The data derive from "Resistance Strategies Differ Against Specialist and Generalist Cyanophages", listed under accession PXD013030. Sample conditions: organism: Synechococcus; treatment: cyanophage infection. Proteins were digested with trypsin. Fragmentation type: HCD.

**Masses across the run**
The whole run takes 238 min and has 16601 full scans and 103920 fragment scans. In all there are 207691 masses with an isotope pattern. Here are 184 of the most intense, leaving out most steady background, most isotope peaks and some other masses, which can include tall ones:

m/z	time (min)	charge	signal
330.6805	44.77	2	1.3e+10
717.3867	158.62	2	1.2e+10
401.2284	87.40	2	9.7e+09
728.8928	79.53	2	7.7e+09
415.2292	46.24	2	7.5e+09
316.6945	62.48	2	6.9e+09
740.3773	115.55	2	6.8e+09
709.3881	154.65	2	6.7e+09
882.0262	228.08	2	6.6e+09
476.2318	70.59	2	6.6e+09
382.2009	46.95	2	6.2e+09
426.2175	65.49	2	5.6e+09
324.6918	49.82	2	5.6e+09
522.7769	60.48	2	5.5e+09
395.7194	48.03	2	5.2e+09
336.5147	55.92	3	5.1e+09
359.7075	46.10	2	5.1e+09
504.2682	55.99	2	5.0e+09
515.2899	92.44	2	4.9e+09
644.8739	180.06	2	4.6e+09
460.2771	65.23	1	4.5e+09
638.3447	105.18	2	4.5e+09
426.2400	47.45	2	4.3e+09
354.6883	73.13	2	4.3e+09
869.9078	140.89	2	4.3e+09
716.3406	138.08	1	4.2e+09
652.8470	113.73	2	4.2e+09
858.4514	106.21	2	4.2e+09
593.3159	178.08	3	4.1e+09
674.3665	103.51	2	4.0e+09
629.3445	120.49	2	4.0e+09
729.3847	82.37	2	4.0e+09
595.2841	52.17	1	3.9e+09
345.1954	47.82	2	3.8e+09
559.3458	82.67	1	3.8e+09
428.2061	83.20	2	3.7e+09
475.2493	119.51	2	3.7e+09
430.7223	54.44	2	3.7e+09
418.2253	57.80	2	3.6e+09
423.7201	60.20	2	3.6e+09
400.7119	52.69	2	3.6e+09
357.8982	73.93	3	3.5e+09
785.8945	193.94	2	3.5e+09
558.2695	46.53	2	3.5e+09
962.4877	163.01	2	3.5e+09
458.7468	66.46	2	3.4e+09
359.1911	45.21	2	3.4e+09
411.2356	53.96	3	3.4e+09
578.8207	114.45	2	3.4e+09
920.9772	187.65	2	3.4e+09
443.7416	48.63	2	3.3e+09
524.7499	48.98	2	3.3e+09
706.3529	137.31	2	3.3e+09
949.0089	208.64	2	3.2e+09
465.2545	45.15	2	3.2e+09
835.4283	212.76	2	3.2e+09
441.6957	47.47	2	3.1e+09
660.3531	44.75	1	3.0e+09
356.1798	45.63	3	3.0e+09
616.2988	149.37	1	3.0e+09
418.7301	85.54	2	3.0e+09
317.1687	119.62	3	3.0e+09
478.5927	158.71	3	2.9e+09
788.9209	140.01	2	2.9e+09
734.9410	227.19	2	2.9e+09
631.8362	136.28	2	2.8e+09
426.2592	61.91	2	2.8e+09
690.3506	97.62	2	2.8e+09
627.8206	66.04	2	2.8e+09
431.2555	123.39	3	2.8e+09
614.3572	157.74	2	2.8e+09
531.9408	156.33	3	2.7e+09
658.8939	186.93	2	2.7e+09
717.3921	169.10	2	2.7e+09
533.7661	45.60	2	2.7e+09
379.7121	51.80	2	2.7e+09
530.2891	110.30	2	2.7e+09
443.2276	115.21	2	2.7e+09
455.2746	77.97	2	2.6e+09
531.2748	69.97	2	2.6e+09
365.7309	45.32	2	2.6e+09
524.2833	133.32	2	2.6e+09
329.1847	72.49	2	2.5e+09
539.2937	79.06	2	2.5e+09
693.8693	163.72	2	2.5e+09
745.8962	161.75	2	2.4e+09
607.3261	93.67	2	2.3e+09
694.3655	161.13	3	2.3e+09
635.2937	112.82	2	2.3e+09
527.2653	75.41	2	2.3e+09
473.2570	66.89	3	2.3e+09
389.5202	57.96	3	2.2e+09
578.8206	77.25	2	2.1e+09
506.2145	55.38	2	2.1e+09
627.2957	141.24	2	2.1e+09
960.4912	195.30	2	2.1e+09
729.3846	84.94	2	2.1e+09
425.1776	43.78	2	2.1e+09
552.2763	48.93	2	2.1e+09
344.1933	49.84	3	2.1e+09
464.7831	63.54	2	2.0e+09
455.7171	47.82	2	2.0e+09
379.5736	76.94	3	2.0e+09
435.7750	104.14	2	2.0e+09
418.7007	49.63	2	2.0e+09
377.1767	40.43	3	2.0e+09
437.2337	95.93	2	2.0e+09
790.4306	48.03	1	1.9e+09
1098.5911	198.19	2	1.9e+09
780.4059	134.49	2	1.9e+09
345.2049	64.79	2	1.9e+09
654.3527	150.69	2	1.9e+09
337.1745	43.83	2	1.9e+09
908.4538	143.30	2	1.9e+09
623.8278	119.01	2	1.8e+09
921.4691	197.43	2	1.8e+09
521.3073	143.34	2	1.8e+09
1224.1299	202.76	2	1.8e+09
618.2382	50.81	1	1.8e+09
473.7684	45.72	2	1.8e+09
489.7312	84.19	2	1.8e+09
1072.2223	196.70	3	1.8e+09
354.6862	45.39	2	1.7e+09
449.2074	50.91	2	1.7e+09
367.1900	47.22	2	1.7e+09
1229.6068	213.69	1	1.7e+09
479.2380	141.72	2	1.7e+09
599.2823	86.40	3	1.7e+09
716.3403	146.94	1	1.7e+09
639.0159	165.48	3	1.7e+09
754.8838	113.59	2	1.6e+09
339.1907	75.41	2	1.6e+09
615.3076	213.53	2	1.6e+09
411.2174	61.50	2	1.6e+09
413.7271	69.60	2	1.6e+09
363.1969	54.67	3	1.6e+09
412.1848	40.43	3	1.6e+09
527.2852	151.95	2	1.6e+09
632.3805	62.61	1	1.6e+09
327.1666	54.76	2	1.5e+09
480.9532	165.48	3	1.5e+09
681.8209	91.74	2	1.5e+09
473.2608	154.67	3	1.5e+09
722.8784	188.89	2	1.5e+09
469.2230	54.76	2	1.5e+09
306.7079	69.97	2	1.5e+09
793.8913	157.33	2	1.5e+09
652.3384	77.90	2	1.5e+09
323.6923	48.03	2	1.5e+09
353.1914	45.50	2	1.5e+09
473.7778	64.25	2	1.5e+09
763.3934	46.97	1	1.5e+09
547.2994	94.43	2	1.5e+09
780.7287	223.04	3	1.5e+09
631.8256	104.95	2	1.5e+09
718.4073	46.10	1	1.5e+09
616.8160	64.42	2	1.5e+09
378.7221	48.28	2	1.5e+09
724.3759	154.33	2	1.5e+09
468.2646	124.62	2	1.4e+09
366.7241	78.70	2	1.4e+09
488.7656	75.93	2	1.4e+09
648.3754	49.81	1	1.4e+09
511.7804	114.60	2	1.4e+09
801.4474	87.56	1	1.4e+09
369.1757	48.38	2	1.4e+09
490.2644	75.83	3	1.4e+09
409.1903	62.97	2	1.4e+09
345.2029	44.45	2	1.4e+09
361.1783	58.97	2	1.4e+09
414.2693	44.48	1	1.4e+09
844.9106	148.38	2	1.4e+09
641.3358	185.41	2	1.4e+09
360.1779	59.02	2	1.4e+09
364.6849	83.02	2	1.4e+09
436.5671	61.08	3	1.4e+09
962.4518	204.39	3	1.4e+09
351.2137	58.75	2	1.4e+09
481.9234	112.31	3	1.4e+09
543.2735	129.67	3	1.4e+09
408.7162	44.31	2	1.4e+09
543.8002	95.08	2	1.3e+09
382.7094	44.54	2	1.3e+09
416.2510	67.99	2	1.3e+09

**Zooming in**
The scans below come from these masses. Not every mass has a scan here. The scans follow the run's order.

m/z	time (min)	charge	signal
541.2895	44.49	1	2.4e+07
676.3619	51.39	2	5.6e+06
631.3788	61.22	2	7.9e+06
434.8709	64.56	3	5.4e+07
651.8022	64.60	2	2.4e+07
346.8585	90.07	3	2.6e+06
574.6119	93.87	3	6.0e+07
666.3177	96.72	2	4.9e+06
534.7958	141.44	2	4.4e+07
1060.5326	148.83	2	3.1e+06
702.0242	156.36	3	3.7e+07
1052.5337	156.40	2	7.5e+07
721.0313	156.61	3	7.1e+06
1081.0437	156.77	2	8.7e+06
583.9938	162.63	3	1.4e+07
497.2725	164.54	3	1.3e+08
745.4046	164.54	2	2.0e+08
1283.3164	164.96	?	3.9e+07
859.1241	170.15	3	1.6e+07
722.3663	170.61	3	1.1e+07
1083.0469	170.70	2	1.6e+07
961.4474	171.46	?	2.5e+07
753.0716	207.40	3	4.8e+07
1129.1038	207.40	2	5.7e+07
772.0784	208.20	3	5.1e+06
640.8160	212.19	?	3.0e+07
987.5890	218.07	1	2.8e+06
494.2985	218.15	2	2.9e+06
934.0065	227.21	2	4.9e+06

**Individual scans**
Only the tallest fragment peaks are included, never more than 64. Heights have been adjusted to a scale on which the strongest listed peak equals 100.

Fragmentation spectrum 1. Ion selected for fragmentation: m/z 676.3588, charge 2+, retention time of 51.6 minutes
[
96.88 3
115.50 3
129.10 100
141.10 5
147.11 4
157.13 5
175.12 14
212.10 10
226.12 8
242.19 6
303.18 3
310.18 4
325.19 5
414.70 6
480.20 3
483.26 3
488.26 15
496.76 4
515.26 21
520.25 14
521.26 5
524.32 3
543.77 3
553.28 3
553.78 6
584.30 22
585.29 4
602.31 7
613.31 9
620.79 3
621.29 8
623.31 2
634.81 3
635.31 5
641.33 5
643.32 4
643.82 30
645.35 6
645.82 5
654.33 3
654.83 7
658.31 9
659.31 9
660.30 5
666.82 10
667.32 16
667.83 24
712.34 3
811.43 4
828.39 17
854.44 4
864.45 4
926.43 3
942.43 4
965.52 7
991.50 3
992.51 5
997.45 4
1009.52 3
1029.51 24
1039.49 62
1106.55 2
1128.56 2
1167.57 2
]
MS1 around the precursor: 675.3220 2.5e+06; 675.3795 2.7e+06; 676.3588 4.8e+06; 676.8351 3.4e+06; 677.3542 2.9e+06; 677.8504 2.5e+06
Annotation:
| m/z | ion |
|---|---|
| 175.12 | y1 +R |
| 303.18 | y2 +Q |
| 488.26 | y4 +AN |
| 660.30 | y6 +GN[Deamidated] |
| 828.39 | y8 +PA |
| 414.70 | y8(2+) |
| 942.43 | y9 +N |
| 1039.49 | y10 +P |
| 520.25 | y10(2+) |
| 1167.57 | y11 +K |
| 584.30 | y11(2+) |
| 524.32 | b5 |
| 864.45 | b9 |
| 157.13 | a2 |
| 226.12 | PAG internal |
Possible identities:
1. ALKPNPAGN[Deamidated]ANQR, probability 95%

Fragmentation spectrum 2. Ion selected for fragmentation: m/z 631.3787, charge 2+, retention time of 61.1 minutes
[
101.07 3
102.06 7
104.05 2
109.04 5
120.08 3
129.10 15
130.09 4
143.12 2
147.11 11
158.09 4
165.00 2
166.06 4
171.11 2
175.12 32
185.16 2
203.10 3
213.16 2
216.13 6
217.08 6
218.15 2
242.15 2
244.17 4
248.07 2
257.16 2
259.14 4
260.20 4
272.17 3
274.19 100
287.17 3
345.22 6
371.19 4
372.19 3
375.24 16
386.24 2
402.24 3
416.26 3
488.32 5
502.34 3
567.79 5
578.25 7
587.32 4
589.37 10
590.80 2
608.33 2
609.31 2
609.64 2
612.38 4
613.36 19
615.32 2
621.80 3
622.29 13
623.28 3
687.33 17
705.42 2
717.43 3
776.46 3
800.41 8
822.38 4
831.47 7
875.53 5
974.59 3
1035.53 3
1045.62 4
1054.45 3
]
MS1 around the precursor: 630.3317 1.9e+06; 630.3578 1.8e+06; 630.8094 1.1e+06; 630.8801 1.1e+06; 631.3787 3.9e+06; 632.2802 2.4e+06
Annotation:
| m/z | ion |
|---|---|
| 147.11 | y1 +K |
| 705.42 | y7 |
| 776.46 | y8 +A |
| 875.53 | y9 +V |
| 974.59 | y10 +V |
| 1045.62 | y11 +A |
| 216.13 | b2 +SK |
| 287.17 | b3 +A |
| 386.24 | b4 +V |
| 613.36 | b7 +VAG |
| 129.10 | y1-H2O |
| 130.09 | y1-NH3 |
Possible identities:
1. SKAVVAGTTTVVK as its M+1 isotope, probability 85%
2. something unlisted, probability 15%

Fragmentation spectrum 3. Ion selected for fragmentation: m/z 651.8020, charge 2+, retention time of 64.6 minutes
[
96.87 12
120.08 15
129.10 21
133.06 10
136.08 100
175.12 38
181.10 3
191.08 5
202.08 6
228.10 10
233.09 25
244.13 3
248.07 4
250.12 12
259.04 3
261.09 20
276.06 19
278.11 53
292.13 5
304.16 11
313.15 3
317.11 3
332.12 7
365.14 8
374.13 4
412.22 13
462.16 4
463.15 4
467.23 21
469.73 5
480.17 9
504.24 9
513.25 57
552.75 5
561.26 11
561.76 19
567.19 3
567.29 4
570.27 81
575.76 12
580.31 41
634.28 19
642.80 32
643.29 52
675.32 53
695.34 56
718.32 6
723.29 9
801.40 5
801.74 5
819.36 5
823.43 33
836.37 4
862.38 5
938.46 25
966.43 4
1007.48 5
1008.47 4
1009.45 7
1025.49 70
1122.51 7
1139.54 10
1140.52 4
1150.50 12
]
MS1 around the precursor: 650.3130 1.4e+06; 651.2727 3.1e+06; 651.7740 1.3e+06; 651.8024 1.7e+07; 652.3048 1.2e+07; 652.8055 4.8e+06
Annotation:
| m/z | ion |
|---|---|
| 175.12 | y1 +R |
| 304.16 | y2 +E |
| 467.23 | y3 +Y |
| 580.31 | y4 +L |
| 695.34 | y5 +D |
| 823.43 | y6 +K |
| 412.22 | y6(2+) |
| 938.46 | y7 +D |
| 469.73 | y7(2+) |
| 1025.49 | y8 +S |
| 513.25 | y8(2+) |
| 1139.54 | y9 +N |
| 570.27 | y9(2+) |
| 278.11 | b2 +YN |
| 365.14 | b3 +S |
| 723.29 | b6 +DKD |
| 836.37 | b7 +L |
| 1007.48 | y8-H2O |
| 1008.47 | y8-NH3 |
| 504.24 | y8-H2O(2+) |
| 1122.51 | y9-NH3 |
| 561.26 | y9-H2O(2+) |
| 561.76 | y9-NH3(2+) |
| 261.09 | b2-NH3 |
| 462.16 | b4-H2O |
| 463.15 | b4-NH3 |
| 250.12 | a2 |
| 642.80 | precursor-H2O(2+) |
| 643.29 | precursor-NH3(2+) |
| 202.08 | NS internal |
| 244.13 | DK internal |
| 317.11 | NSD internal |
| 136.08 | imm. Y |
Possible identities:
1. YNSDKDLYER, probability 99%

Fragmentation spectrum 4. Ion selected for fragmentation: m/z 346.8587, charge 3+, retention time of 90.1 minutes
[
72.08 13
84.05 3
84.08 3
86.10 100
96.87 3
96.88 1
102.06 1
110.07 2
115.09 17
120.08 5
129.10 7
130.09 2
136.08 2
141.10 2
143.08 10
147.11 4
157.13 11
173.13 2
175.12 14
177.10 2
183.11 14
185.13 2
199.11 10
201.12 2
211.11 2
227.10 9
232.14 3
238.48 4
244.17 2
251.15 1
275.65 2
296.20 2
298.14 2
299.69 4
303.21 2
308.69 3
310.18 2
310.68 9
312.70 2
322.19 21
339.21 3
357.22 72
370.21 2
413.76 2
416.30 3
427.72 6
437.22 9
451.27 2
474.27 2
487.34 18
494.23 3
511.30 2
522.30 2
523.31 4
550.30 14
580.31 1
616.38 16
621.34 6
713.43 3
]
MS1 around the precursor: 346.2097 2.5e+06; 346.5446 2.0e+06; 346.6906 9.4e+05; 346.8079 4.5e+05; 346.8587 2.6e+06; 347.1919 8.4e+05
Annotation:
| m/z | ion |
|---|---|
| 147.11 | y1 +K |
| 511.30 | y4 +HNL |
| 312.70 | y5(2+) +L |
| 370.21 | y6(2+) +D |
| 427.72 | y7(2+) +D |
| 185.13 | b2 +AL |
| 129.10 | y1-H2O |
| 130.09 | y1-NH3 |
| 157.13 | a2 |
| 251.15 | LH internal |
| 84.08 | imm. K-NH3 |
| 86.10 | imm. L/I |
| 110.07 | imm. H |
Possible identities:
1. ALDDLHNLK, probability 99%

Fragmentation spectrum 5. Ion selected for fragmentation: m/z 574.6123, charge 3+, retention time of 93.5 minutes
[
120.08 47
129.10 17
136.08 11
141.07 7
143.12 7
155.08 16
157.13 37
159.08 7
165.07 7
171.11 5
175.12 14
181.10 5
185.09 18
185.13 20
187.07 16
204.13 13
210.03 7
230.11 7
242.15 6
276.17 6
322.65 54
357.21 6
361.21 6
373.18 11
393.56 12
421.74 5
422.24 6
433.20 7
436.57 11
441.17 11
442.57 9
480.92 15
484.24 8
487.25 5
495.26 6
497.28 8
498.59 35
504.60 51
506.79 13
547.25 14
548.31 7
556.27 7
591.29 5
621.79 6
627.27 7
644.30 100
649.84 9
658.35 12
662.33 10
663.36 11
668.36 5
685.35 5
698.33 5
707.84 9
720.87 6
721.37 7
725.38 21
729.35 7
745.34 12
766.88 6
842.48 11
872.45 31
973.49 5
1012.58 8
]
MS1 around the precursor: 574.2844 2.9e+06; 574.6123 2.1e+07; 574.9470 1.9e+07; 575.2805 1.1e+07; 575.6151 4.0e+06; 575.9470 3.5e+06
Annotation: nothing assigned
Possible identities: no reliable match

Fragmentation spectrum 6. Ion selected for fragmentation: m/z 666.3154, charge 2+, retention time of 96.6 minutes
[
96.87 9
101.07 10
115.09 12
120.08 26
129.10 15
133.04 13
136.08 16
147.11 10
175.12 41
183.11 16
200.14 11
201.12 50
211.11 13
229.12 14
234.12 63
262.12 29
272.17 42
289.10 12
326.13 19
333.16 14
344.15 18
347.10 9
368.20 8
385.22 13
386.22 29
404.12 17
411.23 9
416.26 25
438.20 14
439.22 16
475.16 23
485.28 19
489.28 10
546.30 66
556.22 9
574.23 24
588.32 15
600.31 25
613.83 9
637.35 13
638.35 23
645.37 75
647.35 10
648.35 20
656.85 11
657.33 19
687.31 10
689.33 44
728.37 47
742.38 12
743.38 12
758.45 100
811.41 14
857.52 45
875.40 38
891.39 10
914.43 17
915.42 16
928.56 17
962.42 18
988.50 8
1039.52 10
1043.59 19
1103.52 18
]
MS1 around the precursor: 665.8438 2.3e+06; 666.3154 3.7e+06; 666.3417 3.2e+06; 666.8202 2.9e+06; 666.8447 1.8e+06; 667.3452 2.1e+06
Annotation:
| m/z | ion |
|---|---|
| 175.12 | y1 +R |
| 272.17 | y2 +P |
| 386.22 | y3 +N |
| 485.28 | y4 +V |
| 600.31 | y5 +D |
| 728.37 | y6 +Q |
| 875.40 | y7 +M[Oxidation] |
| 438.20 | y7(2+) |
| 1103.52 | y9 +DL |
| 229.12 | b2 +EV |
| 344.15 | b3 +D |
| 811.41 | y7-CH4SO |
| 1039.52 | y9-CH4SO |
| 211.11 | b2-H2O |
| 326.13 | b3-H2O |
| 439.22 | b4-H2O |
| 201.12 | a2 |
| 101.07 | imm. Q |
Possible identities:
1. EVDLM[Oxidation]QDVNPR, probability 99%

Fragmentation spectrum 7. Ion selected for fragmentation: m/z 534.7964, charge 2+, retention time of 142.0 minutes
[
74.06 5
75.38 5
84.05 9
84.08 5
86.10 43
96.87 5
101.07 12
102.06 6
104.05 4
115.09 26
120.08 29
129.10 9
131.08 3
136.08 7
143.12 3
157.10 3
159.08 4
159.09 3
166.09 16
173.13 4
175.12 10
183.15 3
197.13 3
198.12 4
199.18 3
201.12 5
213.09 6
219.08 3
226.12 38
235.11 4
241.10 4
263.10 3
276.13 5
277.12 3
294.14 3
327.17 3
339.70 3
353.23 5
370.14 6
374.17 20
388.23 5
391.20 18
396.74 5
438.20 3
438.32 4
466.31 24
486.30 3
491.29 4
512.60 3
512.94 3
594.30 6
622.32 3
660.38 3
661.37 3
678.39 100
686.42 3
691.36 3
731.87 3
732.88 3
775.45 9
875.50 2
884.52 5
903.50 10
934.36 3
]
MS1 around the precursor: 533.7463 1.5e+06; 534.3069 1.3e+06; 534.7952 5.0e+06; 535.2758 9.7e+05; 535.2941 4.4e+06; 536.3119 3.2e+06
Annotation:
| m/z | ion |
|---|---|
| 166.09 | y1 +F |
| 294.14 | y2 +Q |
| 391.20 | y3 +P |
| 353.23 | b3 +RPV |
| 466.31 | b4 +L |
| 678.39 | b6 +PD |
| 339.70 | b6(2+) |
| 775.45 | b7 +P |
| 388.23 | b7(2+) |
| 903.50 | b8 +Q |
| 276.13 | y2-H2O |
| 277.12 | y2-NH3 |
| 374.17 | y3-NH3 |
| 660.38 | b6-H2O |
| 661.37 | b6-NH3 |
| 438.32 | a4 |
| 875.50 | a8 |
| 197.13 | PV internal |
| 198.12 | PQ-CO internal |
| 213.09 | PD internal |
| 226.12 | PQ internal |
| 438.20 | PDPQ internal |
| 84.05 | imm. Q-NH3 |
| 86.10 | imm. L/I |
| 101.07 | imm. Q |
| 120.08 | imm. F |
Possible identities:
1. RPVLPDPQF, probability 98%

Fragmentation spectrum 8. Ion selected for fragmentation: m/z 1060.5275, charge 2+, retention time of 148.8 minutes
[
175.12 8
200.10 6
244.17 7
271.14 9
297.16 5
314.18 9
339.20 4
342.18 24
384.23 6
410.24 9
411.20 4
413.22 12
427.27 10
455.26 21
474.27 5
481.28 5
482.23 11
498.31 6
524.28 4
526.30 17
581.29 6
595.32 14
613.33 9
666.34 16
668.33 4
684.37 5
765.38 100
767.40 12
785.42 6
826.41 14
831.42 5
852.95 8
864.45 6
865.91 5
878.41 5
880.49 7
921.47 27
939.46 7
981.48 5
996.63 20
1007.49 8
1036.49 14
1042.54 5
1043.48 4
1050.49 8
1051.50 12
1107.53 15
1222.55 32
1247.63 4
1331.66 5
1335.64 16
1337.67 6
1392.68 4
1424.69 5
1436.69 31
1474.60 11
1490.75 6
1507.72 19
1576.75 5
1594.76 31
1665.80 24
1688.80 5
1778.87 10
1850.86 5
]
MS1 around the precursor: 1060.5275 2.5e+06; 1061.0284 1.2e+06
Annotation:
| m/z | ion |
|---|---|
| 524.28 | y4 |
| 581.29 | y5 +G |
| 668.33 | y6 +S |
| 765.38 | y7 +P |
| 864.45 | y8 +V |
| 921.47 | y9 +G |
| 1036.49 | y10 +D |
| 1107.53 | y11 +A |
| 1222.55 | y12 +D |
| 1335.64 | y13 +I |
| 1436.69 | y14 +T |
| 1507.72 | y15 +A |
| 1594.76 | y16 +S |
| 1665.80 | y17 +A |
| 1778.87 | y18 +L |
| 200.10 | b3 +GAA |
| 271.14 | b4 +A |
| 342.18 | b5 +A |
| 455.26 | b6 +L |
| 526.30 | b7 +A |
| 613.33 | b8 +S |
| 684.37 | b9 +A |
| 785.42 | b10 +T |
| 1576.75 | y16-H2O |
| 595.32 | b8-H2O |
| 767.40 | b10-H2O |
| 880.49 | b11-H2O |
| 1337.67 | b16-H2O |
| 314.18 | a5 |
| 427.27 | a6 |
| 498.31 | a7 |
Possible identities:
1. GAAAALASATIDADGVPSGYTP[Oxidation]K, probability 30%
2. something unlisted, probability 70%

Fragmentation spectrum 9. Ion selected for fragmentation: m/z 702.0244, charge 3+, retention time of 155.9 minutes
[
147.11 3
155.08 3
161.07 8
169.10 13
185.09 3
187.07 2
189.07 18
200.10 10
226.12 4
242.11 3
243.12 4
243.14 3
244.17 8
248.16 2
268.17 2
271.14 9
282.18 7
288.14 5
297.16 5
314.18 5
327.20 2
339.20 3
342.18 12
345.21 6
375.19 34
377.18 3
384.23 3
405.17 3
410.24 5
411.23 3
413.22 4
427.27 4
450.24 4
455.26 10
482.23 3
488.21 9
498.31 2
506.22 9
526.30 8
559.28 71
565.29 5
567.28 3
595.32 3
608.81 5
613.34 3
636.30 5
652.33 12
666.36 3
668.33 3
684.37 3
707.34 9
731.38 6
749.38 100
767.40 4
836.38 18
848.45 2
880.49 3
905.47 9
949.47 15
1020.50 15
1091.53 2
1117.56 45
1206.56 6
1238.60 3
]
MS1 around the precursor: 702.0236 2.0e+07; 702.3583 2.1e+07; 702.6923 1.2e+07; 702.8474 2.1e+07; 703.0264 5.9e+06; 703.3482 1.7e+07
Annotation:
| m/z | ion |
|---|---|
| 147.11 | y1 +K |
| 244.17 | y2 +P |
| 345.21 | y3 +T |
| 652.33 | y6 +SGY |
| 749.38 | y7 +P |
| 375.19 | y7(2+) |
| 848.45 | y8 +V |
| 905.47 | y9 +G |
| 1020.50 | y10 +D |
| 1091.53 | y11 +A |
| 1206.56 | y12 +D |
| 200.10 | b3 +GAA |
| 271.14 | b4 +A |
| 342.18 | b5 +A |
| 455.26 | b6 +L |
| 526.30 | b7 +A |
| 613.34 | b8 +S |
| 684.37 | b9 +A |
| 327.20 | y3-H2O |
| 731.38 | y7-H2O |
| 595.32 | b8-H2O |
| 666.36 | b9-H2O |
| 767.40 | b10-H2O |
| 880.49 | b11-H2O |
| 1238.60 | b15-H2O |
| 314.18 | a5 |
| 427.27 | a6 |
| 185.09 | PS internal |
| 187.07 | DA internal |
| 242.11 | PSG internal |
| 405.17 | PSGY internal |
| 506.22 | PSGYT internal |
Possible identities:
1. GAAAALASATIDADGVPSGYTPK, probability 99%
Likely co-fragmented peptide: GMVPAIEAADAMTK, charge 2, m/z 702.85; its peaks: b2 189.07, y2 248.16, b3 288.14, y4 450.24, y6 636.30, y7 707.34, y8 836.38, y9 949.47, y11 1117.56

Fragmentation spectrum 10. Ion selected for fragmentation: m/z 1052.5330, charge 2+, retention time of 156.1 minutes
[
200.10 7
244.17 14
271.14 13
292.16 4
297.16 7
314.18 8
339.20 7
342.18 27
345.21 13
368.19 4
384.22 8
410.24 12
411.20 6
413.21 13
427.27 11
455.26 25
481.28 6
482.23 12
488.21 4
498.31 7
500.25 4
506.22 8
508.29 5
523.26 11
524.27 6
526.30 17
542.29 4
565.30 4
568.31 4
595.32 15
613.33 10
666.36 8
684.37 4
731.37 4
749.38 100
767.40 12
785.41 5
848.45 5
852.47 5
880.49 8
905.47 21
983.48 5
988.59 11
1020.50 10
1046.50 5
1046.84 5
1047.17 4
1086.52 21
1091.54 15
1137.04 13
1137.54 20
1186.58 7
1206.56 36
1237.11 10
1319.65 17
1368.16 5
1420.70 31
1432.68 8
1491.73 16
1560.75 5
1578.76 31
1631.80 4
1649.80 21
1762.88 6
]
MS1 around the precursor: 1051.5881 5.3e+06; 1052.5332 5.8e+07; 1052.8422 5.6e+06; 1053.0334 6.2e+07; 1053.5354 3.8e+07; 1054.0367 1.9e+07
The same neutral mass as scan 9, at another charge and at about the same time. Recurring here: scan 9's y2, y3, y7, y8, y9, y10, y11 and y12.
Annotation:
| m/z | ion |
|---|---|
| 244.17 | y2 +PK |
| 345.21 | y3 +T |
| 565.30 | y5 +GY |
| 749.38 | y7 +PS |
| 848.45 | y8 +V |
| 905.47 | y9 +G |
| 1020.50 | y10 +D |
| 1091.54 | y11 +A |
| 1206.56 | y12 +D |
| 1319.65 | y13 +I |
| 1420.70 | y14 +T |
| 1491.73 | y15 +A |
| 1578.76 | y16 +S |
| 1649.80 | y17 +A |
| 1762.88 | y18 +L |
| 200.10 | b3 +GAA |
| 271.14 | b4 +A |
| 342.18 | b5 +A |
| 455.26 | b6 +L |
| 526.30 | b7 +A |
| 613.33 | b8 +S |
| 684.37 | b9 +A |
| 785.41 | b10 +T |
| 731.37 | y7-H2O |
| 1560.75 | y16-H2O |
| 1631.80 | y17-H2O |
| 595.32 | b8-H2O |
| 666.36 | b9-H2O |
| 767.40 | b10-H2O |
| 880.49 | b11-H2O |
| 314.18 | a5 |
| 427.27 | a6 |
| 498.31 | a7 |
| 506.22 | PSGYT internal |
Possible identities:
1. GAAAALASATIDADGVPSGYTPK, probability 99%

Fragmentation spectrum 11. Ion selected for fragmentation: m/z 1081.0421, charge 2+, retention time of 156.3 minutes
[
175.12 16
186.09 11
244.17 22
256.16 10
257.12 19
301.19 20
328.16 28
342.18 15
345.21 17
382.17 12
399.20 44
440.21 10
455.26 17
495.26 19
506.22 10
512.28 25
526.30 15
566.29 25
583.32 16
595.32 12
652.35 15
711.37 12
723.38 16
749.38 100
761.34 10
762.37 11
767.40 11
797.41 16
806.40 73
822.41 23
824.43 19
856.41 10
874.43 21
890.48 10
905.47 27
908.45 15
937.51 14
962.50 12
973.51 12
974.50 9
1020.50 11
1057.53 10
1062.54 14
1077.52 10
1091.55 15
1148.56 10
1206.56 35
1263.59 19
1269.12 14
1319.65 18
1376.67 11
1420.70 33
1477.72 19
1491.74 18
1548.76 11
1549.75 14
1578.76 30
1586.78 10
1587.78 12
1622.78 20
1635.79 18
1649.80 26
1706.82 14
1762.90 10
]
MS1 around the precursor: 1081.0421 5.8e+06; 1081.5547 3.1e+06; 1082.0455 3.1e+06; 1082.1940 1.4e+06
Relative to scan 10, this peptide measures about 57.02 Da heavier. The peaks in common include that scan's y11, y12, y13, y14, y15, y16, y17 and y18. Shifted by that mass: that scan's b3 to 257.12, b4 to 328.16, b5 to 399.20, b6 to 512.28, b7 to 583.32.
Annotation:
| m/z | ion |
|---|---|
| 244.17 | y2 +PK |
| 345.21 | y3 +T |
| 749.38 | y7 |
| 905.47 | y9 +GV |
| 1020.50 | y10 +D |
| 1091.55 | y11 +A |
| 1206.56 | y12 +D |
| 1319.65 | y13 +I |
| 1420.70 | y14 +T |
| 1491.74 | y15 +A |
| 1578.76 | y16 +S |
| 1649.80 | y17 +A |
| 1762.90 | y18 +L |
| 186.09 | b2 +[Carbamidomethyl]-GA |
| 257.12 | b3 +A |
| 328.16 | b4 +A |
| 399.20 | b5 +A |
| 512.28 | b6 +L |
| 583.32 | b7 +A |
| 908.45 | y19-H2O(2+) |
| 652.35 | b8-H2O |
| 723.38 | b9-H2O |
| 824.43 | b10-H2O |
| 937.51 | b11-H2O |
| 1635.79 | b19-H2O |
| 256.16 | AAL internal |
| 506.22 | PSGYT internal |
Possible identities:
1. [Carbamidomethyl]-GAAAALASATIDADGVPSGYTPK, probability 55%
2. something unlisted, probability 45%

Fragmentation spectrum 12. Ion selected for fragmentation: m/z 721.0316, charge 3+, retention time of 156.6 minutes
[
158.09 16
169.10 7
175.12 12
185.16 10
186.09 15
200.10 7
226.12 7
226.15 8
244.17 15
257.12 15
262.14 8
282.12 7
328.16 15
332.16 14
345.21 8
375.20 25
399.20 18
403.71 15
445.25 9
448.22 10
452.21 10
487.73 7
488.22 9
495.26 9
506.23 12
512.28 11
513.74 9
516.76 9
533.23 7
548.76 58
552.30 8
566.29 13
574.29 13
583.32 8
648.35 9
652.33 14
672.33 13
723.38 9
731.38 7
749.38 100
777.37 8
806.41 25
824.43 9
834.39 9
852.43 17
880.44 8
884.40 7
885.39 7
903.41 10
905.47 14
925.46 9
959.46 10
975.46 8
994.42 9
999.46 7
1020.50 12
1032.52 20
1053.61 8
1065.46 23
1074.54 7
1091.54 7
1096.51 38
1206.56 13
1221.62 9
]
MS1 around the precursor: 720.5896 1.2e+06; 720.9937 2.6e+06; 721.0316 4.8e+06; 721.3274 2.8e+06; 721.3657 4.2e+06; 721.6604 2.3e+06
Compared with scan 10, this peptide measures about 57.02 Da heavier. Recurring here: scan 10's y2, y3, y7, y9, y10, y11 and y12. Shifted by that mass: that scan's b3 to 257.12, b4 to 328.16, b5 to 399.20, b6 to 512.28, b7 to 583.32.
Annotation:
| m/z | ion |
|---|---|
| 244.17 | y2 +PK |
| 345.21 | y3 +T |
| 652.33 | y6 +SGY |
| 749.38 | y7 +P |
| 375.20 | y7(2+) |
| 905.47 | y9 +GV |
| 1020.50 | y10 +D |
| 1091.54 | y11 +A |
| 1206.56 | y12 +D |
| 186.09 | b2 +[Carbamidomethyl]-GA |
| 257.12 | b3 +A |
| 328.16 | b4 +A |
| 399.20 | b5 +A |
| 512.28 | b6 +L |
| 583.32 | b7 +A |
| 226.15 | y2-H2O |
| 731.38 | y7-H2O |
| 723.38 | b9-H2O |
| 824.43 | b10-H2O |
| 158.09 | a2 |
| 506.23 | PSGYT internal |
Possible identities:
1. [Carbamidomethyl]-GAAAALASATIDADGVPSGYTPK, probability 70%
2. something unlisted, probability 30%

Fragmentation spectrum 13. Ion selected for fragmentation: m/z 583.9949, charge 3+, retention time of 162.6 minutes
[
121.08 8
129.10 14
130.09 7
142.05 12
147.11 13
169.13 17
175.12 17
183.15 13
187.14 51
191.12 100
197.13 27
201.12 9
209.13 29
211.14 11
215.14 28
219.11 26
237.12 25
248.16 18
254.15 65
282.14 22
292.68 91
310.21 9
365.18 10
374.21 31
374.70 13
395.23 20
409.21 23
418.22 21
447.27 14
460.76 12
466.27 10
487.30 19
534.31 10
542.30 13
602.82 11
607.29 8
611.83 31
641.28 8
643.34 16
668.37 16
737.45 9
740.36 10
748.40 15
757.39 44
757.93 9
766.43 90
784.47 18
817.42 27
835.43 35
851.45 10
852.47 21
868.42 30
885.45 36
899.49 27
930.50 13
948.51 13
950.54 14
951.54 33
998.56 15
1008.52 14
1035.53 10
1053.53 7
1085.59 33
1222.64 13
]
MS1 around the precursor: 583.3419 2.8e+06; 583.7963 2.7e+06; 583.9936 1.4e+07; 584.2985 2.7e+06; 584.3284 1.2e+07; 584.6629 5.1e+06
Annotation:
| m/z | ion |
|---|---|
| 175.12 | y1 +R |
| 374.21 | y3 +AQ |
| 487.30 | y4 +L |
| 292.68 | y5(2+) +P |
| 784.47 | y7 +SL |
| 899.49 | y8 +D |
| 998.56 | y9 +V |
| 1085.59 | y10 +S |
| 611.83 | y11(2+) +H |
| 668.37 | y12(2+) +I |
| 766.43 | y14(2+) +PV |
| 219.11 | b2 +AF |
| 1053.53 | b10 |
| 602.82 | y11-H2O(2+) |
| 757.93 | y14-NH3(2+) |
| 1035.53 | b10-H2O |
| 191.12 | a2 |
| 310.21 | PVI internal |
| 447.27 | PVIH internal |
Possible identities:
1. AFPVIHSVDSLPLAQR, probability 99%

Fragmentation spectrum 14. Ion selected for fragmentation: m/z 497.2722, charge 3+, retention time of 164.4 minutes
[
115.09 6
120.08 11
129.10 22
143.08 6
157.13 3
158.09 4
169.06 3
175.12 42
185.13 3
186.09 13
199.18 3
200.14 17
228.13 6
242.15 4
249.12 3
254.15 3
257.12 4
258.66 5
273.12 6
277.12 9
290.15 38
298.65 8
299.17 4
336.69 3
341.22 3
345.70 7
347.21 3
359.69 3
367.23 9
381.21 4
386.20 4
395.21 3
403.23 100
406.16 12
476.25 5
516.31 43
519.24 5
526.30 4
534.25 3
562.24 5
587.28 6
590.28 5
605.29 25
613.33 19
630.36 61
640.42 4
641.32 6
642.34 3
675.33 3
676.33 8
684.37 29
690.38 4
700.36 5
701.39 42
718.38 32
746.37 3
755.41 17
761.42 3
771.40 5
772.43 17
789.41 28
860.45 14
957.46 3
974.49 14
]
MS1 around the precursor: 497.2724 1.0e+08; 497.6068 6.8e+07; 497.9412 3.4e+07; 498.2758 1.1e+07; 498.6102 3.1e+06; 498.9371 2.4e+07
Annotation:
| m/z | ion |
|---|---|
| 175.12 | y1 +R |
| 290.15 | y2 +D |
| 403.23 | y3 +I |
| 516.31 | y4 +L |
| 258.66 | y4(2+) |
| 630.36 | y5 +N |
| 701.39 | y6 +A |
| 772.43 | y7 +A |
| 200.14 | b2 +AK |
| 347.21 | b3 +F |
| 476.25 | b4 +E |
| 605.29 | b5 +E |
| 718.38 | b6 +L |
| 359.69 | b6(2+) |
| 789.41 | b7 +A |
| 395.21 | b7(2+) |
| 860.45 | b8 +A |
| 974.49 | b9 +N |
| 158.09 | y1-NH3 |
| 273.12 | y2-NH3 |
| 386.20 | y3-NH3 |
| 613.33 | y5-NH3 |
| 684.37 | y6-NH3 |
| 755.41 | y7-NH3 |
| 587.28 | b5-H2O |
| 700.36 | b6-H2O |
| 771.40 | b7-H2O |
| 957.46 | b9-NH3 |
| 690.38 | a6 |
| 761.42 | a7 |
| 115.09 | AA-CO internal |
| 143.08 | AA internal |
| 157.13 | LA-CO internal |
| 185.13 | LA internal |
| 186.09 | AN internal |
| 228.13 | NL internal |
| 249.12 | FE-CO internal |
| 257.12 | AAN internal |
| 277.12 | FE internal |
| 299.17 | ANL internal |
| 341.22 | NLI internal |
| 406.16 | FEE internal |
| 519.24 | FEEL internal |
| 534.25 | KFEE internal |
| 120.08 | imm. F |
Possible identities:
1. AKFEELAANLIDR, probability 95%

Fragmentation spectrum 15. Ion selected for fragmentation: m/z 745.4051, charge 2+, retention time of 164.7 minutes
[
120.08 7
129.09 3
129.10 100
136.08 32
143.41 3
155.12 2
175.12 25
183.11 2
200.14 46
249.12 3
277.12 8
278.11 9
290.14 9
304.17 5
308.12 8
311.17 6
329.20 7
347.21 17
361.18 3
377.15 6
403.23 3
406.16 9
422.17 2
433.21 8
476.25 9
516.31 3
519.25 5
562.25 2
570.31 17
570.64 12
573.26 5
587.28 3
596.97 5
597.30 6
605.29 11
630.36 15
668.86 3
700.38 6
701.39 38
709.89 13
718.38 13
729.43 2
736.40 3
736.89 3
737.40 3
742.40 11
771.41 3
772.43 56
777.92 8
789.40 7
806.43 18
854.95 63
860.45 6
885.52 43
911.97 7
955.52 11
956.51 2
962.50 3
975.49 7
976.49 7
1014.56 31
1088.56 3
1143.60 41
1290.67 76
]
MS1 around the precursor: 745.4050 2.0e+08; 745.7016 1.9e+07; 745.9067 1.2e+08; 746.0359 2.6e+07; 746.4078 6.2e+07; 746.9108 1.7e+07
Same neutral mass as scan 14, at another charge and at about the same time. Shared peaks include scan 14's b8, y1, y2, y3, y4, y5, y6 and y7.
Annotation:
| m/z | ion |
|---|---|
| 175.12 | y1 +R |
| 290.14 | y2 +D |
| 403.23 | y3 +I |
| 516.31 | y4 +L |
| 630.36 | y5 +N |
| 701.39 | y6 +A |
| 772.43 | y7 +A |
| 885.52 | y8 +L |
| 1014.56 | y9 +E |
| 1143.60 | y10 +E |
| 1290.67 | y11 +F |
| 709.89 | y12(2+) +K |
| 200.14 | b2 +AK |
| 347.21 | b3 +F |
| 476.25 | b4 +E |
| 605.29 | b5 +E |
| 718.38 | b6 +L |
| 789.40 | b7 +A |
| 860.45 | b8 +A |
| 183.11 | b2-NH3 |
| 329.20 | b3-H2O |
| 587.28 | b5-H2O |
| 771.41 | b7-H2O |
| 736.40 | precursor-H2O(2+) |
| 736.89 | precursor-NH3(2+) |
| 249.12 | FE-CO internal |
| 277.12 | FE internal |
| 406.16 | FEE internal |
| 519.25 | FEEL internal |
| 120.08 | imm. F |
Possible identities:
1. AKFEELAANLIDR, probability 99%

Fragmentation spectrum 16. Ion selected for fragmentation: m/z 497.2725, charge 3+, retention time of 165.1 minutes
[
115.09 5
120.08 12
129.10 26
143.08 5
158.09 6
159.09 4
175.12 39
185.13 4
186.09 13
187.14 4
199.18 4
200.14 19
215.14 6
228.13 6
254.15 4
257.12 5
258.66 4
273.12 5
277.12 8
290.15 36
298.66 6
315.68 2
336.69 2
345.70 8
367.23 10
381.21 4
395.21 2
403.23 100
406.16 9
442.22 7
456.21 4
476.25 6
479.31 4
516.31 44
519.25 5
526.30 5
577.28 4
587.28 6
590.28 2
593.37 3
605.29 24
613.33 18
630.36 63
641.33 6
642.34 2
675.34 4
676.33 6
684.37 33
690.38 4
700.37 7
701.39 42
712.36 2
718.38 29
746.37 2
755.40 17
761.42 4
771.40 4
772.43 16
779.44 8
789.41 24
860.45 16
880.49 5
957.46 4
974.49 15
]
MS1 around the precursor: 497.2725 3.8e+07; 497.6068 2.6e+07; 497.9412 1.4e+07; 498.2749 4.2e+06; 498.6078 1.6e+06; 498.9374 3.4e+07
The same neutral mass as scan 15, at another charge and at about the same time. Shared peaks include scan 15's b8, y1, y2, y3, y4, y5, y6 and y7.
Annotation:
| m/z | ion |
|---|---|
| 175.12 | y1 +R |
| 290.15 | y2 +D |
| 403.23 | y3 +I |
| 516.31 | y4 +L |
| 258.66 | y4(2+) |
| 630.36 | y5 +N |
| 315.68 | y5(2+) |
| 701.39 | y6 +A |
| 772.43 | y7 +A |
| 200.14 | b2 +AK |
| 476.25 | b4 +FE |
| 605.29 | b5 +E |
| 718.38 | b6 +L |
| 789.41 | b7 +A |
| 395.21 | b7(2+) |
| 860.45 | b8 +A |
| 974.49 | b9 +N |
| 158.09 | y1-NH3 |
| 273.12 | y2-NH3 |
| 613.33 | y5-NH3 |
| 684.37 | y6-NH3 |
| 755.40 | y7-NH3 |
| 587.28 | b5-H2O |
| 700.37 | b6-H2O |
| 771.40 | b7-H2O |
| 957.46 | b9-NH3 |
| 690.38 | a6 |
| 761.42 | a7 |
| 115.09 | AA-CO internal |
| 143.08 | AA internal |
| 185.13 | LA internal |
| 186.09 | AN internal |
| 228.13 | NL internal |
| 257.12 | AAN internal |
| 277.12 | FE internal |
| 406.16 | FEE internal |
| 519.25 | FEEL internal |
| 120.08 | imm. F |
Possible identities:
1. AKFEELAANLIDR, probability 95%

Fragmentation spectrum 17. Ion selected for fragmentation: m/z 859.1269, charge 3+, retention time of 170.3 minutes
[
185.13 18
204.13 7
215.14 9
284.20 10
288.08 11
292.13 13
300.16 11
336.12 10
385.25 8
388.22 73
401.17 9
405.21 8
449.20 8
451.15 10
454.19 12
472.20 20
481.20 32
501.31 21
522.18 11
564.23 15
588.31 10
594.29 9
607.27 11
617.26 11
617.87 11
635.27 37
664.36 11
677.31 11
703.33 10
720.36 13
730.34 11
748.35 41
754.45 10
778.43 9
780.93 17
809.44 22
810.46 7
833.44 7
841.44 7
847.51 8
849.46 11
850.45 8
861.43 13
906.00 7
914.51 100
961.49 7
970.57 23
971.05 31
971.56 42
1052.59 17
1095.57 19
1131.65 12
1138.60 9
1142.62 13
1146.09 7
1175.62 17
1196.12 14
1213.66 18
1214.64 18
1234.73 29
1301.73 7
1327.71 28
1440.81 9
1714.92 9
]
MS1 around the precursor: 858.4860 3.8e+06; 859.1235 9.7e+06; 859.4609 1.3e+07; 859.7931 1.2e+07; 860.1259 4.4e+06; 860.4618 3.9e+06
Annotation:
| m/z | ion |
|---|---|
| 204.13 | y2 +GK |
| 388.22 | y4 +PS |
| 501.31 | y5 +L |
| 754.45 | y8 +PGV |
| 1234.73 | y12 |
| 617.87 | y12(2+) |
| 780.93 | y16(2+) |
| 809.44 | y17(2+) +G |
| 1714.92 | y18 +P |
| 914.51 | y19(2+) +L |
| 971.05 | y20(2+) +I |
| 1052.59 | y21(2+) +Y |
| 1138.60 | y23(2+) +GD |
| 1196.12 | y24(2+) +D |
| 185.13 | b2 +AL |
| 300.16 | b3 +D |
| 472.20 | b5 +GD |
| 635.27 | b6 +Y |
| 748.35 | b7 +I |
| 861.43 | b8 +L |
| 849.46 | y18-NH3(2+) |
| 906.00 | y19-NH3(2+) |
| 454.19 | b5-H2O |
| 617.26 | b6-H2O |
| 730.34 | b7-H2O |
| 607.27 | a6 |
| 720.36 | a7 |
| 833.44 | a8 |
| 288.08 | DGD internal |
| 336.12 | GDY internal |
| 401.17 | LDGD internal |
| 449.20 | GDYI internal |
| 451.15 | DGDY internal |
| 481.20 | PGPGGD internal |
| 971.56 | y20(2+)+i |
Possible identities:
1. ALDGDYILPGPGGDPIRNPGVLPSGK, probability 99%

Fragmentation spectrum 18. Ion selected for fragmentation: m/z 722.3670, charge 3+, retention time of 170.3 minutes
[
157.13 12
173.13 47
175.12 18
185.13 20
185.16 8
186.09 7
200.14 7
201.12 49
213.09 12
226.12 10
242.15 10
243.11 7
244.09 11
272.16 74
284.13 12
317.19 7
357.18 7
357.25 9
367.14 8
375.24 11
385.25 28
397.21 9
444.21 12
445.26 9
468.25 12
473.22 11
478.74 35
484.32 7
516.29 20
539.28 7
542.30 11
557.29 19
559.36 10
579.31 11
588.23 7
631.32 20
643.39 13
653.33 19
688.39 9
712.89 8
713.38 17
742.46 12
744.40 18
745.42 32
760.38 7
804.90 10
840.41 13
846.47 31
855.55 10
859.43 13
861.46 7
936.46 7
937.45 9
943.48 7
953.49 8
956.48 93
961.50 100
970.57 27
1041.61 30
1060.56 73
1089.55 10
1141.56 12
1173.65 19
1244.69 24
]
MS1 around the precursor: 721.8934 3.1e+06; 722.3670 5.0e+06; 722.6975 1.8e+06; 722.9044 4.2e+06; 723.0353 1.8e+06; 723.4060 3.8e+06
Annotation:
| m/z | ion |
|---|---|
| 175.12 | y1 +R |
| 445.26 | y4 +AAQ |
| 516.29 | y5 +A |
| 631.32 | y6 +D |
| 744.40 | y7 +L |
| 859.43 | y8 +D |
| 956.48 | y9 +P |
| 478.74 | y9(2+) |
| 1141.56 | y11 +GQ |
| 804.90 | y16(2+) |
| 201.12 | b2 +SL |
| 444.21 | b4 +DQ |
| 557.29 | b5 +L |
| 840.41 | b8 +PAD |
| 953.49 | b9 +L |
| 539.28 | b5-H2O |
| 173.13 | a2 |
| 242.15 | LAG internal |
| 284.13 | PAD internal |
| 357.18 | LDQ internal |
| 397.21 | LPAD internal |
| 468.25 | PADLA internal |
Possible identities:
1. SLDQLPADLAGQPDLDAAAQR, probability 99%
Likely co-fragmented peptide: SIALVDTGEALSLR, charge 2, m/z 722.90; its peaks: b3 272.16, y3 375.24, b4 385.25, b5 484.32, y5 559.36, y6 688.39, y7 745.42, y8 846.47, y9 961.50, y10 1060.56, y11 1173.65, y12 1244.69

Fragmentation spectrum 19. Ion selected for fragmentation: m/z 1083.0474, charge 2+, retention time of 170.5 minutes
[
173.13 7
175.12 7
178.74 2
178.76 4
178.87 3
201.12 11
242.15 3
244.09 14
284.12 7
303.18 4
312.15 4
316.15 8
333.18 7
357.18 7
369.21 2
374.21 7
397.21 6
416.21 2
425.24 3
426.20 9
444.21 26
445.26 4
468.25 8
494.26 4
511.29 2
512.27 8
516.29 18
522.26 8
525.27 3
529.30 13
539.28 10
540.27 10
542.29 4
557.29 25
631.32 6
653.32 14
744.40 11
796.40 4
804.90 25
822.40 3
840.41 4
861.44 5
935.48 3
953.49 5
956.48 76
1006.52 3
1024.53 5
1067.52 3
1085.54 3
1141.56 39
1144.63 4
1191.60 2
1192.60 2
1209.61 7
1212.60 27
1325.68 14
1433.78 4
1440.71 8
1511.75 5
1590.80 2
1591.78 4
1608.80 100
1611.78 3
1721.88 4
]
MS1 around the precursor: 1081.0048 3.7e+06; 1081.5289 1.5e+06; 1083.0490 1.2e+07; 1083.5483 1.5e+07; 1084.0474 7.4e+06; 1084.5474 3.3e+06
The same neutral mass as scan 18, at another charge and at about the same time. The peaks in common include that scan's b9, y1, y5, y6, y7, y9, y11 and y16(2+).
Annotation:
| m/z | ion |
|---|---|
| 175.12 | y1 +R |
| 303.18 | y2 +Q |
| 374.21 | y3 +A |
| 516.29 | y5 +AA |
| 631.32 | y6 +D |
| 744.40 | y7 +L |
| 956.48 | y9 +PD |
| 1141.56 | y11 +GQ |
| 1212.60 | y12 +A |
| 1325.68 | y13 +L |
| 1440.71 | y14 +D |
| 1511.75 | y15 +A |
| 1608.80 | y16 +P |
| 804.90 | y16(2+) |
| 1721.88 | y17 +L |
| 861.44 | y17(2+) |
| 201.12 | b2 +SL |
| 316.15 | b3 +D |
| 444.21 | b4 +Q |
| 557.29 | b5 +L |
| 840.41 | b8 +PAD |
| 953.49 | b9 +L |
| 1024.53 | b10 +A |
| 1209.61 | b12 +GQ |
| 1591.78 | y16-NH3 |
| 796.40 | y16-NH3(2+) |
| 426.20 | b4-H2O |
| 539.28 | b5-H2O |
| 540.27 | b5-NH3 |
| 822.40 | b8-H2O |
| 935.48 | b9-H2O |
| 1006.52 | b10-H2O |
| 1191.60 | b12-H2O |
| 1192.60 | b12-NH3 |
| 173.13 | a2 |
| 416.21 | a4 |
| 529.30 | a5 |
| 242.15 | QL internal |
| 244.09 | DQ internal |
| 284.12 | PAD internal |
| 357.18 | LDQ internal |
| 397.21 | LPAD internal |
| 468.25 | PADLA internal |
| 525.27 | PADLAG internal |
Possible identities:
1. SLDQLPADLAGQPDLDAAAQR, probability 99%

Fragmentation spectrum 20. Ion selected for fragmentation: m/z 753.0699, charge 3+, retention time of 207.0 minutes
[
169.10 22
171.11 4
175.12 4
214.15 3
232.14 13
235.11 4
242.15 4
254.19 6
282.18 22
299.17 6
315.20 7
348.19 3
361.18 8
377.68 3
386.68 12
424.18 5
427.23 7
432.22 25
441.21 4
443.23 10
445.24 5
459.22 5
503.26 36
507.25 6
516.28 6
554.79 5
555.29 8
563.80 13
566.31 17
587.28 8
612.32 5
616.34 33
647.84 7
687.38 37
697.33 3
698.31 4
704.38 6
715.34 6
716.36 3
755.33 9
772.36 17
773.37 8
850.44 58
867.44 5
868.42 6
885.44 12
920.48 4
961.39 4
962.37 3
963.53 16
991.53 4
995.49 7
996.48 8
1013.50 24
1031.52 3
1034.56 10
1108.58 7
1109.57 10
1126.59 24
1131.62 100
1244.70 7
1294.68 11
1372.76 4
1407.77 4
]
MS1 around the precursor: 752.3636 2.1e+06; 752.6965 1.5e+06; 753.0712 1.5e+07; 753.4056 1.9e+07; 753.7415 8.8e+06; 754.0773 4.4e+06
Annotation:
| m/z | ion |
|---|---|
| 175.12 | y1 +R |
| 232.14 | y2 +G |
| 361.18 | y3 +E |
| 432.22 | y4 +A |
| 503.26 | y5 +A |
| 616.34 | y6 +L |
| 687.38 | y7 +A |
| 850.44 | y8 +Y |
| 963.53 | y9 +I |
| 1034.56 | y10 +A |
| 1131.62 | y11 +P |
| 566.31 | y11(2+) |
| 1244.70 | y12 +L |
| 1372.76 | y13 +Q |
| 459.22 | b5 |
| 587.28 | b6 +Q |
| 715.34 | b7 +Q |
| 772.36 | b8 +G |
| 885.44 | b9 +L |
| 1013.50 | b10 +Q |
| 1126.59 | b11 +L |
| 1294.68 | b13 +PA |
| 1407.77 | b14 +I |
| 441.21 | b5-H2O |
| 697.33 | b7-H2O |
| 698.31 | b7-NH3 |
| 755.33 | b8-NH3 |
| 867.44 | b9-H2O |
| 868.42 | b9-NH3 |
| 995.49 | b10-H2O |
| 996.48 | b10-NH3 |
| 1108.58 | b11-H2O |
| 1109.57 | b11-NH3 |
| 169.10 | PA internal |
| 171.11 | GL internal |
| 214.15 | LQ-CO internal |
| 235.11 | YA internal |
| 242.15 | LQ internal |
| 282.18 | LPA internal |
| 299.17 | QGL internal |
| 348.19 | AIY internal |
| 427.23 | QQGL internal |
| 443.23 | SVQQ internal |
| 445.24 | PAIY internal |
| 516.28 | PAIYA internal |
Possible identities:
1. QGSSVQQGLQLPAIYALAAEGR, probability 99%

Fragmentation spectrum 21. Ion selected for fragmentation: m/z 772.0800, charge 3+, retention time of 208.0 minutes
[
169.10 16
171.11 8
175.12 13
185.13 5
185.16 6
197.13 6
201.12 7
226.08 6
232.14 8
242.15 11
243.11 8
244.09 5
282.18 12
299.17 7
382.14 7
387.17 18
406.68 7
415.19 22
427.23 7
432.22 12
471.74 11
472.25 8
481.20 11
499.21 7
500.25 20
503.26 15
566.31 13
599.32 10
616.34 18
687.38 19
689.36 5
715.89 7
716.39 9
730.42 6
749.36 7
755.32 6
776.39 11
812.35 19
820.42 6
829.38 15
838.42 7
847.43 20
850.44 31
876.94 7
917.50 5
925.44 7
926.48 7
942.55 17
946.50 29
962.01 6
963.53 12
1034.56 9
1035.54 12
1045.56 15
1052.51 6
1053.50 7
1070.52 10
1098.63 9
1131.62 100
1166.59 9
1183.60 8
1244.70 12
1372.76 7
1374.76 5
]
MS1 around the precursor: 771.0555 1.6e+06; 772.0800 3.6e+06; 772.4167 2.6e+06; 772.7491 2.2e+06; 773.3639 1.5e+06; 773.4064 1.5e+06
Annotation:
| m/z | ion |
|---|---|
| 175.12 | y1 +R |
| 232.14 | y2 +G |
| 432.22 | y4 +AE |
| 503.26 | y5 +A |
| 616.34 | y6 +L |
| 687.38 | y7 +A |
| 850.44 | y8 +Y |
| 963.53 | y9 +I |
| 1034.56 | y10 +A |
| 1131.62 | y11 +P |
| 566.31 | y11(2+) |
| 1244.70 | y12 +L |
| 1372.76 | y13 +Q |
| 243.11 | b2 +[Carbamidomethyl]-QG |
| 829.38 | b8 |
| 1070.52 | b10 +LQ |
| 1183.60 | b11 +L |
| 415.19 | y4-NH3 |
| 599.32 | y6-NH3 |
| 946.50 | y9-NH3 |
| 226.08 | b2-NH3 |
| 499.21 | b5-NH3 |
| 812.35 | b8-NH3 |
| 925.44 | b9-NH3 |
| 1052.51 | b10-H2O |
| 1053.50 | b10-NH3 |
| 1166.59 | b11-NH3 |
| 169.10 | PA internal |
| 171.11 | GL internal |
| 185.13 | AI internal |
| 242.15 | LQ internal |
| 282.18 | LPA internal |
| 299.17 | QGL internal |
| 427.23 | QQGL internal |
Possible identities:
1. [Carbamidomethyl]-QGSSVQQGLQLPAIYALAAEGR, probability 40%
2. something unlisted, probability 60%

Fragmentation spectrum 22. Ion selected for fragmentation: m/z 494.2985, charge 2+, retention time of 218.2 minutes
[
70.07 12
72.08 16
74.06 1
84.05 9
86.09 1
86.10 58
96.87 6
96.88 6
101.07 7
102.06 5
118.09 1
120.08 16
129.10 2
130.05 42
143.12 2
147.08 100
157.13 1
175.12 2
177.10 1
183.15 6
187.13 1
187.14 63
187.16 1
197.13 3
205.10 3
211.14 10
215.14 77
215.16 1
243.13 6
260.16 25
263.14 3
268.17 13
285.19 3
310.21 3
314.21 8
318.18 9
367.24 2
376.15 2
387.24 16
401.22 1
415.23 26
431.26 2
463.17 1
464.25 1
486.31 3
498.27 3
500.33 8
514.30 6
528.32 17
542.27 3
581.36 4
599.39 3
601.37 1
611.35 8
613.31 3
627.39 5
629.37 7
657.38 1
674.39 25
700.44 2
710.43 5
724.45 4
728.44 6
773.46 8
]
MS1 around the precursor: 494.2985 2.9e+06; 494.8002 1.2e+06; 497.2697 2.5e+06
Annotation:
| m/z | ion |
|---|---|
| 147.08 | y1 +Q |
| 260.16 | y2 +L |
| 464.25 | y4 +GF |
| 674.39 | y6 +PL |
| 773.46 | y7 +V |
| 215.14 | b2 +TI |
| 314.21 | b3 +V |
| 581.36 | b6 +PLG |
| 728.44 | b7 +F |
| 130.05 | y1-NH3 |
| 243.13 | y2-NH3 |
| 197.13 | b2-H2O |
| 710.43 | b7-H2O |
| 74.06 | a1 |
| 187.14 | a2 |
| 700.44 | a7 |
| 177.10 | GF-CO internal |
| 183.15 | PL-CO internal |
| 205.10 | GF internal |
| 211.14 | PL internal |
| 268.17 | PLG internal |
| 310.21 | IVP internal |
| 318.18 | LGF internal |
| 367.24 | VPLG internal |
| 415.23 | PLGF internal |
| 431.26 | LGFL internal |
| 528.32 | PLGFL internal |
| 70.07 | imm. P |
| 72.08 | imm. V |
| 84.05 | imm. Q-NH3 |
| 86.10 | imm. L/I |
| 101.07 | imm. Q |
| 120.08 | imm. F |
Possible identities:
1. TIVPLGFLQ, probability 99%

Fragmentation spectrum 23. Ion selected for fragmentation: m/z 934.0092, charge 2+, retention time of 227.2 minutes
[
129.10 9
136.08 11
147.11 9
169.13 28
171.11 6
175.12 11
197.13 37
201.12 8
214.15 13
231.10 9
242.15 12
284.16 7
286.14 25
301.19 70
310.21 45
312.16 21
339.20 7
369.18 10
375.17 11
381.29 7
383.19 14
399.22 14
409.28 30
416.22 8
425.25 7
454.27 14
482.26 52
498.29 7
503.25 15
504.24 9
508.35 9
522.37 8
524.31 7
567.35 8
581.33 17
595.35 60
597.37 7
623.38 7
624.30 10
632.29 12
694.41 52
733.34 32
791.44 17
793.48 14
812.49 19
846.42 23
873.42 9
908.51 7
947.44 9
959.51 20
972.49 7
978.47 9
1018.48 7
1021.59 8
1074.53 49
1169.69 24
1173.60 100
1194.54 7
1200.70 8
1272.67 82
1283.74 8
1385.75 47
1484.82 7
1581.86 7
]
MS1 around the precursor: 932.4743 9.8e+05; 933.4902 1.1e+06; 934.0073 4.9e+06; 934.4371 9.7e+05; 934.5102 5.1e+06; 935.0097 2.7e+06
Annotation:
| m/z | ion |
|---|---|
| 147.11 | y1 +K |
| 301.19 | y3 +PG |
| 416.22 | y4 +D |
| 503.25 | y5 +S |
| 632.29 | y6 +E |
| 733.34 | y7 +T |
| 846.42 | y8 +L |
| 959.51 | y9 +L |
| 1074.53 | y10 +D |
| 1173.60 | y11 +V |
| 1272.67 | y12 +V |
| 1385.75 | y13 +L |
| 1484.82 | y14 +V |
| 1581.86 | y15 +P |
| 791.44 | y15(2+) |
| 171.11 | b2 +LG |
| 286.14 | b3 +D |
| 383.19 | b4 +P |
| 482.26 | b5 +V |
| 595.35 | b6 +L |
| 694.41 | b7 +V |
| 793.48 | b8 +V |
| 908.51 | b9 +D |
| 1021.59 | b10 +L |
| 129.10 | y1-H2O |
| 284.16 | y3-NH3 |
| 454.27 | a5 |
| 567.35 | a6 |
| 169.13 | PV-CO internal |
| 197.13 | PV internal |
| 231.10 | TE internal |
| 310.21 | PVL internal |
| 312.16 | DPV internal |
| 369.18 | GDPV internal |
| 409.28 | PVLV internal |
| 508.35 | PVLVV internal |
| 623.38 | PVLVVD internal |
Possible identities:
1. LGDPVLVVDLLTESDPGK, probability 99%

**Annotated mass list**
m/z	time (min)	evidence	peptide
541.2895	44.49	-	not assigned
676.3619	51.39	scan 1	ALKPNPAGN[Deamidated]ANQR
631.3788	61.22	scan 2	SKAVVAGTTTVVK as its M+1 isotope
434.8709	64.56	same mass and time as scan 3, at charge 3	YNSDKDLYER
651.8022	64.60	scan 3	YNSDKDLYER
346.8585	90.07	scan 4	ALDDLHNLK
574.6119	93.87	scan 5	not assigned
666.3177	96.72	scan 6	EVDLM[Oxidation]QDVNPR
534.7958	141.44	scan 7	RPVLPDPQF
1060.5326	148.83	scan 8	GAAAALASATIDADGVPSGYTP[Oxidation]K (only a guess)
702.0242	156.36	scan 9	GAAAALASATIDADGVPSGYTPK
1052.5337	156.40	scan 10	GAAAALASATIDADGVPSGYTPK
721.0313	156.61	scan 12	[Carbamidomethyl]-GAAAALASATIDADGVPSGYTPK (uncertain)
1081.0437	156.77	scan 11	[Carbamidomethyl]-GAAAALASATIDADGVPSGYTPK (uncertain)
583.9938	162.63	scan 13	AFPVIHSVDSLPLAQR
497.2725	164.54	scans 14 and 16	AKFEELAANLIDR
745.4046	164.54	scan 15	AKFEELAANLIDR
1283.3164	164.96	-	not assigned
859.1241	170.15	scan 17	ALDGDYILPGPGGDPIRNPGVLPSGK
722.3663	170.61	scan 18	SLDQLPADLAGQPDLDAAAQR
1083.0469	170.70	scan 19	SLDQLPADLAGQPDLDAAAQR
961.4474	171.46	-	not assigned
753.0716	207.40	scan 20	QGSSVQQGLQLPAIYALAAEGR
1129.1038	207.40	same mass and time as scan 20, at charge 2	QGSSVQQGLQLPAIYALAAEGR
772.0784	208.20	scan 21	[Carbamidomethyl]-QGSSVQQGLQLPAIYALAAEGR (only a guess)
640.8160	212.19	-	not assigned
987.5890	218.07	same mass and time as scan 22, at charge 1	TIVPLGFLQ
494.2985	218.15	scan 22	TIVPLGFLQ
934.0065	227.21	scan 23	LGDPVLVVDLLTESDPGK